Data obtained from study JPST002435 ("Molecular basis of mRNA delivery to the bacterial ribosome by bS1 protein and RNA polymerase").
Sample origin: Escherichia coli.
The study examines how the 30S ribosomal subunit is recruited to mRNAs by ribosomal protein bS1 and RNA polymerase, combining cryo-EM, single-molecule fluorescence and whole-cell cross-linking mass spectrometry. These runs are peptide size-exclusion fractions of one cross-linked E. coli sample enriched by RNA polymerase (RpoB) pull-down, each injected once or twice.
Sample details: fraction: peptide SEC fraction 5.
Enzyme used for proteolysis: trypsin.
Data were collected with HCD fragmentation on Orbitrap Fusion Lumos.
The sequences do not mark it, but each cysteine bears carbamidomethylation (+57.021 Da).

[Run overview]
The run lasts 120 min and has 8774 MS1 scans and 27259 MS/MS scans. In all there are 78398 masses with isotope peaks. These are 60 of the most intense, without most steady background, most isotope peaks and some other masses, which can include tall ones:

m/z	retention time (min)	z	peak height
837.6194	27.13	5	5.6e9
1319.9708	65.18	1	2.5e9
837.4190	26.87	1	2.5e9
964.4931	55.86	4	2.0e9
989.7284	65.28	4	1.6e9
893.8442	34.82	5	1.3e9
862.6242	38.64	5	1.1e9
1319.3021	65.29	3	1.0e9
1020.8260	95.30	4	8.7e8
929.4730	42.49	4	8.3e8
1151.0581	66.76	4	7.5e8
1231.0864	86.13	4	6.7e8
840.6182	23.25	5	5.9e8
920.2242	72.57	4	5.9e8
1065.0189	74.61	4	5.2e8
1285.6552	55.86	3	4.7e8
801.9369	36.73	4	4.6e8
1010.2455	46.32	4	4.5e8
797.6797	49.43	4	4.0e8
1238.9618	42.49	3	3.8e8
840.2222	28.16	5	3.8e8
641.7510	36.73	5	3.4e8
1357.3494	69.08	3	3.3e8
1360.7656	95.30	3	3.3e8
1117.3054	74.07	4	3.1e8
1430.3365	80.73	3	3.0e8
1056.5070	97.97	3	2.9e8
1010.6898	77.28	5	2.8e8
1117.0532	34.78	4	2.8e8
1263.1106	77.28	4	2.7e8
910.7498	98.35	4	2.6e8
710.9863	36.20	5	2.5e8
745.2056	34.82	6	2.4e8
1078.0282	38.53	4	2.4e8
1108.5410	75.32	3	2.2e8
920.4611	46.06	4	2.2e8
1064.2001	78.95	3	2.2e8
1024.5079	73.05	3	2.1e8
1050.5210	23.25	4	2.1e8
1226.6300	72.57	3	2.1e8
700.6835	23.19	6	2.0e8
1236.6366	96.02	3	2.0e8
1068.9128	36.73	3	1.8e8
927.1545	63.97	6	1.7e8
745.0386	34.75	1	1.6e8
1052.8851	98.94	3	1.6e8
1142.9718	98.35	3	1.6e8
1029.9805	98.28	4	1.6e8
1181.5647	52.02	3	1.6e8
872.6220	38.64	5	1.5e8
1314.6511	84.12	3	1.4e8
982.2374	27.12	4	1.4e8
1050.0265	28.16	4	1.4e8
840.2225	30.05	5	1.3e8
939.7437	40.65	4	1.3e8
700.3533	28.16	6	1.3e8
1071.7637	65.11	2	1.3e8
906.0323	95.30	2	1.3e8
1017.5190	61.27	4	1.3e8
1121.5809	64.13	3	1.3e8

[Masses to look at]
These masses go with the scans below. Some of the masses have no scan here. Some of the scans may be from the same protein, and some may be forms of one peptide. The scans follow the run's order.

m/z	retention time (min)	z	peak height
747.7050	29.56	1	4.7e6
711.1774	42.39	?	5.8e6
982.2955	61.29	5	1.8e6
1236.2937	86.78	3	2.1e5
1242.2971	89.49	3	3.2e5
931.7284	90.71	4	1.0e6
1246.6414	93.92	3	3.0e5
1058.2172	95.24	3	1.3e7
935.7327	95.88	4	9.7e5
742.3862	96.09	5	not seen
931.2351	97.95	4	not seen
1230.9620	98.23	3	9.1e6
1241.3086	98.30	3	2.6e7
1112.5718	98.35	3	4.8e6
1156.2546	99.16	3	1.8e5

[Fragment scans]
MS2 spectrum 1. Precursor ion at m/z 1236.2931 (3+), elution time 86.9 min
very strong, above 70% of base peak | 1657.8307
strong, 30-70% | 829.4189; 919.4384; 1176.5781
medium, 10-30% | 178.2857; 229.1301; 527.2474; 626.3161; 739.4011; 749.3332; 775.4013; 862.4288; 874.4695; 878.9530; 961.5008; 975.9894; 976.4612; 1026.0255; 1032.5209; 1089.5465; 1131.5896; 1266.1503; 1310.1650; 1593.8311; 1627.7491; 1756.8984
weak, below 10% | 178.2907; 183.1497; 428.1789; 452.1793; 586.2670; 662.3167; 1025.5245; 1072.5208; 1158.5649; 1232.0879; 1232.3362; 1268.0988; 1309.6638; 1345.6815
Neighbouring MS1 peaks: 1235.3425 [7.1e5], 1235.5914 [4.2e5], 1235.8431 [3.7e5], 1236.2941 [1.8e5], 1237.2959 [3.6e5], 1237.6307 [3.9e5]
Sequence: ALMMSTNNILSPAN(-nh3)GEPIIVPSQDVVLGLYYM(ox)TR (confidence 0.35)
From: DNA-directed RNA polymerase subunit beta' (rpoC, P0A8T8), if the peptide is right
Annotated peaks:
y4: 586.2670
y7: 919.4384
y8: 1032.5209
y9: 1131.5896
y11: 1345.6815
y14: 1657.8307
y14^2+: 829.4189
y15: 1756.8984
y15^2+: 878.9530
y23^2+: 1266.1503
y24^2+: 1309.6638
b7: 749.3332
b9: 976.4612
b10: 1089.5465
b11: 1176.5781
b16: 1627.7491
y14-64: 1593.8311
b10-17: 1072.5208
b11-18: 1158.5649
PSQD internal: 428.1789
PAN(-nh3)GE internal: 452.1793
PSQDV internal: 527.2474
PSQDVV internal: 626.3161
y24^2+ M+1: 1310.1650

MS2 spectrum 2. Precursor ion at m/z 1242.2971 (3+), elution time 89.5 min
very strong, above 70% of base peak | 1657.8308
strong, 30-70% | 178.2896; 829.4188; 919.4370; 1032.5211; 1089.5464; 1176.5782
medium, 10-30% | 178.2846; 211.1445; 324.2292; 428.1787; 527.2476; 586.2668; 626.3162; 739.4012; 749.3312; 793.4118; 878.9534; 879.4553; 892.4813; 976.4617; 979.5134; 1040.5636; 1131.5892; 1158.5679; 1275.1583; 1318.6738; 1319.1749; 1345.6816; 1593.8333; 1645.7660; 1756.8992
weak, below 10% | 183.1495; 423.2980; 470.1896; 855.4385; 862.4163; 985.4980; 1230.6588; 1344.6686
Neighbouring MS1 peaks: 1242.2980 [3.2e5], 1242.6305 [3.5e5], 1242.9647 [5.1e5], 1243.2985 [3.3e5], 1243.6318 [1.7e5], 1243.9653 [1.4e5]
Sequence: ALMMSTNNILSPAN(deam)GEPIIVPSQDVVLGLYYM(ox)TR (confidence 0.85)
From: DNA-directed RNA polymerase subunit beta' (rpoC, P0A8T8)
Annotated peaks:
y4: 586.2668
y6: 862.4163
y7: 919.4370
y8: 1032.5211
y9: 1131.5892
y10: 1230.6588
y11: 1345.6816
y14: 1657.8308
y14^2+: 829.4188
y15: 1756.8992
y15^2+: 878.9534
y18^2+: 1040.5636
y23^2+: 1275.1583
y24^2+: 1318.6738
b7: 749.3312
b9: 976.4617
b10: 1089.5464
b11: 1176.5782
b13: 1344.6686
b16: 1645.7660
y7-64: 855.4385
y14-64: 1593.8333
b11-18: 1158.5679
PI-28 internal: 183.1495
PI internal: 211.1445
PII internal: 324.2292
PIIV internal: 423.2980
PSQD internal: 428.1787
PAN(deam)GE internal: 470.1896
PSQDV internal: 527.2476
PSQDVV internal: 626.3162
y15^2+ M+1: 879.4553
y24^2+ M+1: 1319.1749

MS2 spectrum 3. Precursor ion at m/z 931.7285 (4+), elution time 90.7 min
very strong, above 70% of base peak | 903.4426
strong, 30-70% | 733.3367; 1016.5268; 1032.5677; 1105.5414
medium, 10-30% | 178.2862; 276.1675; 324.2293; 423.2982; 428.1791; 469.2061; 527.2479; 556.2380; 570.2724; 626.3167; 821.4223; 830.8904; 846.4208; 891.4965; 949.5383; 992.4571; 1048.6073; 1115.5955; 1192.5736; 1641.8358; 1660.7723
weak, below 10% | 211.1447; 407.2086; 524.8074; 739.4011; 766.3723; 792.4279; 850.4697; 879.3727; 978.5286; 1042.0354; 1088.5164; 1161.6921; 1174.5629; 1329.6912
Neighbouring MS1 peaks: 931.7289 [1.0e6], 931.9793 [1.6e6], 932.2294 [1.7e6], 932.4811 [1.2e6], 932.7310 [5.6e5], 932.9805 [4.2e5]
Sequence: ALM(ox)MSTNNILSPANGEPIIVPSQDVVLGLYYMTR (confidence 0.45) or ALMM(ox)STNNILSPANGEPIIVPSQDVVLGLYYMTR (confidence 0.45)
The peaks do not settle the modification site.
From: DNA-directed RNA polymerase subunit beta' (rpoC, P0A8T8)
Annotated peaks for the leading candidate:
y2: 276.1675
y3: 407.2086
y4: 570.2724
y5: 733.3367
y6: 846.4208
y7: 903.4426
y8: 1016.5268
y9: 1115.5955
y11: 1329.6912
y14: 1641.8358
y14^2+: 821.4223
y18^2+: 1032.5677
b8: 879.3727
b9: 992.4571
b10: 1105.5414
b11: 1192.5736
b16: 1660.7723
b10-17: 1088.5164
b11-18: 1174.5629
PI internal: 211.1447
PII internal: 324.2293
PIIV internal: 423.2982
PSQD internal: 428.1791
PANGE internal: 469.2061
PSQDV internal: 527.2479
PSQDVV internal: 626.3167

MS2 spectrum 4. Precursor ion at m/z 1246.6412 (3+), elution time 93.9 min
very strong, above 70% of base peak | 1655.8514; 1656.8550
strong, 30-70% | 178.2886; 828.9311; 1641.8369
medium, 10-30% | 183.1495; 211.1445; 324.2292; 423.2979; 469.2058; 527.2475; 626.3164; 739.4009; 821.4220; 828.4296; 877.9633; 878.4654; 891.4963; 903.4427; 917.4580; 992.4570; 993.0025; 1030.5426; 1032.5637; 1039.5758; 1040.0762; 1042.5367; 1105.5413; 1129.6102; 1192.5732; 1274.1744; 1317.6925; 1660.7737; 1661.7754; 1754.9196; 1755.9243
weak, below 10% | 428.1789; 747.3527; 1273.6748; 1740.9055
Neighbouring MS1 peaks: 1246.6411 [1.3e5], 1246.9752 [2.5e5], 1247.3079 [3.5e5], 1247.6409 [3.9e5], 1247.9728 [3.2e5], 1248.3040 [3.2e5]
Sequence: ALMM(ox)STNNILSPANGEPIIVPSQDVVLGLYYMTR(me) (confidence 0.20) or ALM(ox)MSTNNILSPANGEPIIVPSQDVVLGLYYMTR(me) (confidence 0.15)
The peaks do not settle the modification site.
From: DNA-directed RNA polymerase subunit beta' (rpoC, P0A8T8), if the peptide is right
Annotated peaks for the leading candidate:
y5: 747.3527
y7: 917.4580
y8: 1030.5426
y9: 1129.6102
y14: 1655.8514
y14^2+: 828.4296
y15: 1754.9196
y15^2+: 877.9633
y18^2+: 1039.5758
y23^2+: 1273.6748
b9: 992.4570
b10: 1105.5413
b11: 1192.5732
b16: 1660.7737
PII internal: 324.2292
PIIV internal: 423.2979
PSQD internal: 428.1789
PANGE internal: 469.2058
PSQDV internal: 527.2475
PSQDVV internal: 626.3164
y14^2+ M+1: 828.9311
y15^2+ M+1: 878.4654
y18^2+ M+1: 1040.0762
y23^2+ M+1: 1274.1744
y14 M+1: 1656.8550
b16 M+1: 1661.7754
y15 M+1: 1755.9243

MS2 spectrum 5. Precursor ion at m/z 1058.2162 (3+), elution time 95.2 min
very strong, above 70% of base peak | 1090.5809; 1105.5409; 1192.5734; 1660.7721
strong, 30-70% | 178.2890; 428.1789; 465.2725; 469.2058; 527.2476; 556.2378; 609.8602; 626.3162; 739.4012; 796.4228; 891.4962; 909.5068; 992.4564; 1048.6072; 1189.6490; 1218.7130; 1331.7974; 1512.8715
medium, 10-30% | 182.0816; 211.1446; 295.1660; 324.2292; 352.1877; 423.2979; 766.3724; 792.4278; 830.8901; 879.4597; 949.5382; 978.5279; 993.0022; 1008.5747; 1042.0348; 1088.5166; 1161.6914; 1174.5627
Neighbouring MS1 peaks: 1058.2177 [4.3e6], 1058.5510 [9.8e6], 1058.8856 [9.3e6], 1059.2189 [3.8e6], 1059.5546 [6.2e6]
Sequence: ALMM(ox)STNNILSPANGEPIIVPSQDVVLGLY (confidence 0.45) or ALM(ox)MSTNNILSPANGEPIIVPSQDVVLGLY (confidence 0.40)
The peaks do not settle the modification site.
From: DNA-directed RNA polymerase subunit beta' (rpoC, P0A8T8)
Annotated peaks for the leading candidate:
y1: 182.0816
y2: 295.1660
y3: 352.1877
y4: 465.2725
y10: 1090.5809
y11: 1189.6490
y14: 1512.8715
b9: 992.4564
b10: 1105.5409
b11: 1192.5734
b16: 1660.7721
b10-17: 1088.5166
b11-18: 1174.5627
PI internal: 211.1446
PII internal: 324.2292
PIIV internal: 423.2979
PSQD internal: 428.1789
PANGE internal: 469.2058
PSQDV internal: 527.2476
PSQDVV internal: 626.3162

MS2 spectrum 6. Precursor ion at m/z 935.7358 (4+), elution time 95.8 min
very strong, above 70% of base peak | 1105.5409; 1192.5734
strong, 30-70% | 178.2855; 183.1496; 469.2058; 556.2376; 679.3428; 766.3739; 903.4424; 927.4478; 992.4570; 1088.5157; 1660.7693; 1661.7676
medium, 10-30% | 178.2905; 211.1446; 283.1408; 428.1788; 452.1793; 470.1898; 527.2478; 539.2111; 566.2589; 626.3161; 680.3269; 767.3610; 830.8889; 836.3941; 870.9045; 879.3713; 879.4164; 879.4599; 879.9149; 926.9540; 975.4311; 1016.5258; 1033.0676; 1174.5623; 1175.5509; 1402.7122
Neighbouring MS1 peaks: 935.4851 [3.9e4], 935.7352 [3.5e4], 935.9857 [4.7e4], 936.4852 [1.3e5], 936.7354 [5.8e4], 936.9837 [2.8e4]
Sequence: ALMM(ox)STNNILSPANGEPIIVP(ox)SQDVVLGLYYMTR (confidence 0.20) or ALM(ox)MSTNNILSPANGEPIIVP(ox)SQDVVLGLYYMTR (confidence 0.20) or ALMM(ox)STNNILSPANGEP(ox)IIVPSQDVVLGLYYMTR (confidence 0.05) or ALM(ox)MSTNNILSPANGEP(ox)IIVPSQDVVLGLYYMTR (confidence 0.05)
The peaks do not settle the modification site.
From: DNA-directed RNA polymerase subunit beta' (rpoC, P0A8T8), if the peptide is right
Annotated peaks for the leading candidate:
y7: 903.4424
y8: 1016.5258
b8: 879.3713
b9: 992.4570
b10: 1105.5409
b11: 1192.5734
b16: 1660.7693
b9-17: 975.4311
b10-17: 1088.5157
b11-18: 1174.5623
b11-17: 1175.5509
PAN internal: 283.1408
PANGE internal: 469.2058
PANGEP internal: 566.2589
b16 M+1: 1661.7676

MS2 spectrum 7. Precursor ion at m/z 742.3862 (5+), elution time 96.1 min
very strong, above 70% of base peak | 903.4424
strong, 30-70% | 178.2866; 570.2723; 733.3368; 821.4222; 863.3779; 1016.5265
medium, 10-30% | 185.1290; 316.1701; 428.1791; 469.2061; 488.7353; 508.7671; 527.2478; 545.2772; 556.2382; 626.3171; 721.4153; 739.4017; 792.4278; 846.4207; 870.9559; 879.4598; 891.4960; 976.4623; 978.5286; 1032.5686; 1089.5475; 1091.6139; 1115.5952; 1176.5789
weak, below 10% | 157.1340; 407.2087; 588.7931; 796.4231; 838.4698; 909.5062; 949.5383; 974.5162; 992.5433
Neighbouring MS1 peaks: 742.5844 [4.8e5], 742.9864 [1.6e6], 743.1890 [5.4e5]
Against scan 2, this peptide measures about 16.97 Da lighter. Recurring here: scan 2's b9, b10 and b11.
Sequence: ALMMSTNNILSPANGEPIIVPSQDVVLGLYYMTR (confidence 0.90)
From: DNA-directed RNA polymerase subunit beta' (rpoC, P0A8T8)
Annotated peaks:
y3: 407.2087
y4: 570.2723
y5: 733.3368
y6: 846.4207
y7: 903.4424
y8: 1016.5265
y8^2+: 508.7671
y9: 1115.5952
y14^2+: 821.4222
y15^2+: 870.9559
y18^2+: 1032.5686
b2: 185.1290
b3: 316.1701
b8: 863.3779
b9: 976.4623
b10: 1089.5475
b11: 1176.5789
a2: 157.1340
PSQD internal: 428.1791
PANGE internal: 469.2061
PSQDV internal: 527.2478
PSQDVV internal: 626.3171

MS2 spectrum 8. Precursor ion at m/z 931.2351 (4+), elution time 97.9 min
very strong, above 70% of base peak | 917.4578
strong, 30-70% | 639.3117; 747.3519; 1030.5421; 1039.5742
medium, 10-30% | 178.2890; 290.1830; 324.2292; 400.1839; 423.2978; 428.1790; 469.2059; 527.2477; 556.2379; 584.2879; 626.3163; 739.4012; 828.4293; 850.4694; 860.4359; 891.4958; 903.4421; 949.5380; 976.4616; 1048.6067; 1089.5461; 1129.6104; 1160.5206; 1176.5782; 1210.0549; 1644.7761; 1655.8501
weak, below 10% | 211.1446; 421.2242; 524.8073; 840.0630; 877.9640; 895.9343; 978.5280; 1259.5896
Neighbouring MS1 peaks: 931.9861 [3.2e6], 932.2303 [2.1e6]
Sequence: ALMMSTNNILSPANGEPIIVPSQDVVLGLYYMTR(me) (confidence 0.40)
From: DNA-directed RNA polymerase subunit beta' (rpoC, P0A8T8), if the peptide is right
Annotated peaks:
y2: 290.1830
y3: 421.2242
y4: 584.2879
y5: 747.3519
y6: 860.4359
y7: 917.4578
y8: 1030.5421
y9: 1129.6104
y14: 1655.8501
y14^2+: 828.4293
y15^2+: 877.9640
y18^2+: 1039.5742
b9: 976.4616
b10: 1089.5461
b11: 1176.5782
b16: 1644.7761
PI internal: 211.1446
PII internal: 324.2292
PIIV internal: 423.2978
PSQD internal: 428.1790
PANGE internal: 469.2059
PSQDV internal: 527.2477
PSQDVV internal: 626.3163

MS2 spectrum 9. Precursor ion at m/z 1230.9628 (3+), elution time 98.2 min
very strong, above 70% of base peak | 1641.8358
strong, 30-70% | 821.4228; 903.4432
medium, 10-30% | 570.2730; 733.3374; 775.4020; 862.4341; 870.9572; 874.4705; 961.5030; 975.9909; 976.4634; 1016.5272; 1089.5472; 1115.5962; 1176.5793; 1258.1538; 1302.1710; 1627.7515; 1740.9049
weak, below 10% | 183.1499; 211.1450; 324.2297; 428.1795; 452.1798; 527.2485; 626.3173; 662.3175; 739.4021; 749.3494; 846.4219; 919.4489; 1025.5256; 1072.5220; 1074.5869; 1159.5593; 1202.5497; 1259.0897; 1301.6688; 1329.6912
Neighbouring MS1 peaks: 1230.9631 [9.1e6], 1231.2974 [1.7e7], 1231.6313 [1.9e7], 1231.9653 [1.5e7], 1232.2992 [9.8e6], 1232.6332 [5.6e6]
Sequence: ALMMSTNNILSPAN(-nh3)GEPIIVPSQDVVLGLYYMTR (confidence 0.35)
From: DNA-directed RNA polymerase subunit beta' (rpoC, P0A8T8), if the peptide is right
Annotated peaks:
y4: 570.2730
y5: 733.3374
y6: 846.4219
y7: 903.4432
y8: 1016.5272
y9: 1115.5962
y11: 1329.6912
y14: 1641.8358
y14^2+: 821.4228
y15: 1740.9049
y15^2+: 870.9572
y23^2+: 1258.1538
y24^2+: 1301.6688
b9: 976.4634
b10: 1089.5472
b11: 1176.5793
b16: 1627.7515
b10-17: 1072.5220
b11-17: 1159.5593
PI-28 internal: 183.1499
PI internal: 211.1450
PII internal: 324.2297
PSQD internal: 428.1795
PAN(-nh3)GE internal: 452.1798
PSQDV internal: 527.2485
PSQDVV internal: 626.3173
y24^2+ M+1: 1302.1710

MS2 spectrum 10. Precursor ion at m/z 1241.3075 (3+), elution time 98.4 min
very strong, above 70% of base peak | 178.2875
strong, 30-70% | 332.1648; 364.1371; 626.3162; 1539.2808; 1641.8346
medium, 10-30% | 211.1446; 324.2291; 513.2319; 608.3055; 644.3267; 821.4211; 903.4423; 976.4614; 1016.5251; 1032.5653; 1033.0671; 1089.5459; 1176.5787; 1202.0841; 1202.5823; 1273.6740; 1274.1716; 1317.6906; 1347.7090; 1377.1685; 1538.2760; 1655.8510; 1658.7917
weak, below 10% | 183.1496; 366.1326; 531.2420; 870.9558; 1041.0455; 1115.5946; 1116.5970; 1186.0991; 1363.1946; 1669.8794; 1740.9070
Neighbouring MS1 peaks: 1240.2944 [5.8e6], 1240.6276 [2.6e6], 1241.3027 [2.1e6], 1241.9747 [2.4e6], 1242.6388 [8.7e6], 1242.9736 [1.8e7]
Sequence: ALMMSTNNILSPANGE(me)PIIVPSQDVVLGLYYMTR (confidence 0.35)
From: DNA-directed RNA polymerase subunit beta' (rpoC, P0A8T8), if the peptide is right
Annotated peaks:
y7: 903.4423
y8: 1016.5251
y9: 1115.5946
y14: 1641.8346
y14^2+: 821.4211
y15: 1740.9070
y15^2+: 870.9558
y18^2+: 1032.5653
y23^2+: 1273.6740
b9: 976.4614
b10: 1089.5459
b11: 1176.5787
b16: 1658.7917
PII internal: 324.2291
PSQDVV internal: 626.3162
y18^2+ M+1: 1033.0671
y9 M+1: 1116.5970
y23^2+ M+1: 1274.1716

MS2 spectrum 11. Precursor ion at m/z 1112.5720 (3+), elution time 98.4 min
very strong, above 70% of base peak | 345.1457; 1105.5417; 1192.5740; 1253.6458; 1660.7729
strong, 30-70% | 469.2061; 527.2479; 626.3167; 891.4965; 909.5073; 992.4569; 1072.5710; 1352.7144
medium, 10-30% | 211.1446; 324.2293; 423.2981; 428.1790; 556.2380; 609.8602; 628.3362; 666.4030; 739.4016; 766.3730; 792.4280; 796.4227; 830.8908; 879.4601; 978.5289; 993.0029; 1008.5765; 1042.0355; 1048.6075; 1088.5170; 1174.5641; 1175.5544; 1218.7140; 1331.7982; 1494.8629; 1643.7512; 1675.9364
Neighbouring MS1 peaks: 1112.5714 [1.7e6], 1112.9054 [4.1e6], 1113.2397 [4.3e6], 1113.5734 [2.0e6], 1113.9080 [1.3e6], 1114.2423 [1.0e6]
Sequence: ALMM(ox)STNNILSPANGEPIIVPSQDVVLGLYY (confidence 0.45) or ALM(ox)MSTNNILSPANGEPIIVPSQDVVLGLYY (confidence 0.40)
The peaks do not settle the modification site.
From: DNA-directed RNA polymerase subunit beta' (rpoC, P0A8T8)
Annotated peaks for the leading candidate:
y2: 345.1457
y5: 628.3362
y11: 1253.6458
y12: 1352.7144
y15: 1675.9364
b9: 992.4569
b10: 1105.5417
b11: 1192.5740
b16: 1660.7729
b10-17: 1088.5170
b11-18: 1174.5641
b11-17: 1175.5544
b16-17: 1643.7512
PI internal: 211.1446
PII internal: 324.2293
PIIV internal: 423.2981
PSQD internal: 428.1790
PANGE internal: 469.2061
PSQDV internal: 527.2479
PSQDVV internal: 626.3167

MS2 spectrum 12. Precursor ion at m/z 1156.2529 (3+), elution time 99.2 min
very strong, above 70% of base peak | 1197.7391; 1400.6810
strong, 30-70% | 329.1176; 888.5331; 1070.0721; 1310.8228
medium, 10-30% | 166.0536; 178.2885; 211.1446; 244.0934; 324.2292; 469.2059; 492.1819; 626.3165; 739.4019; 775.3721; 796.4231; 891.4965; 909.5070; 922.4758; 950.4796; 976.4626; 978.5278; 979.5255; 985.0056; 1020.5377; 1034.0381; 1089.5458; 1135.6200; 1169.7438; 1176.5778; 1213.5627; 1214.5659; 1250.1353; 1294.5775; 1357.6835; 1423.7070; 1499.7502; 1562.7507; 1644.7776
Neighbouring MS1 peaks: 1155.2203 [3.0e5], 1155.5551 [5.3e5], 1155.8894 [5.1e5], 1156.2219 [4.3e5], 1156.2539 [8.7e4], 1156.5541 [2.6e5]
Relative to scan 7, the neutral mass is about 241.16 Da lighter. Shared peaks include scan 7's b9, b10 and b11. Moved by the same mass: that scan's y3 to 166.0536 (y1 here), y4 to 329.1176 (y2 here), y5 to 492.1819 (y3 here), y8 to 775.3721 (y6 here).
Sequence: ALMMSTNNILSPANGEPIIVPSQDVVLGLYYM(ox) (confidence 0.90)
From: DNA-directed RNA polymerase subunit beta' (rpoC, P0A8T8)
Annotated peaks:
y1: 166.0536
y2: 329.1176
y3: 492.1819
y6: 775.3721
y12: 1400.6810
y13: 1499.7502
b9: 976.4626
b10: 1089.5458
b11: 1176.5778
b16: 1644.7776
y8-64: 909.5070
PII internal: 324.2292
PANGE internal: 469.2059
PSQDVV internal: 626.3165

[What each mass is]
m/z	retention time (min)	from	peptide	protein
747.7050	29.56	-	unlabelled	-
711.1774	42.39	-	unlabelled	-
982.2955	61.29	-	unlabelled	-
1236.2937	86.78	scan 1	ALMMSTNNILSPAN(-nh3)GEPIIVPSQDVVLGLYYM(ox)TR (only a guess)	rpoC, if the peptide is right
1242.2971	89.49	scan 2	ALMMSTNNILSPAN(deam)GEPIIVPSQDVVLGLYYM(ox)TR	rpoC
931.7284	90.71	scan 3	ALM(ox)MSTNNILSPANGEPIIVPSQDVVLGLYYMTR (site uncertain)	rpoC
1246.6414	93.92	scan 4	ALMM(ox)STNNILSPANGEPIIVPSQDVVLGLYYMTR(me) (only a guess)	rpoC, if the peptide is right
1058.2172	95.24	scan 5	ALMM(ox)STNNILSPANGEPIIVPSQDVVLGLY (site uncertain)	rpoC
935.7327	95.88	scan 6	ALMM(ox)STNNILSPANGEPIIVP(ox)SQDVVLGLYYMTR (only a guess)	rpoC, if the peptide is right
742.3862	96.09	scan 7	ALMMSTNNILSPANGEPIIVPSQDVVLGLYYMTR	rpoC
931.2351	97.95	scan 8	ALMMSTNNILSPANGEPIIVPSQDVVLGLYYMTR(me) (only a guess)	rpoC, if the peptide is right
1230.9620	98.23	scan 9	ALMMSTNNILSPAN(-nh3)GEPIIVPSQDVVLGLYYMTR (only a guess)	rpoC, if the peptide is right
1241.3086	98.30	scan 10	ALMMSTNNILSPANGE(me)PIIVPSQDVVLGLYYMTR (only a guess)	rpoC, if the peptide is right
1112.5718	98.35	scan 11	ALMM(ox)STNNILSPANGEPIIVPSQDVVLGLYY (site uncertain)	rpoC
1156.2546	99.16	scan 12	ALMMSTNNILSPANGEPIIVPSQDVVLGLYYM(ox)	rpoC

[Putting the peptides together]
- Scans 2, 3, 5, 7, 11 and 12: 4 peptides of DNA-directed RNA polymerase subunit beta' (rpoC, P0A8T8). These scans cover residues 482-515 of its 1407 residues. Scans 1, 4, 6, 8, 9 and 10 may belong here too.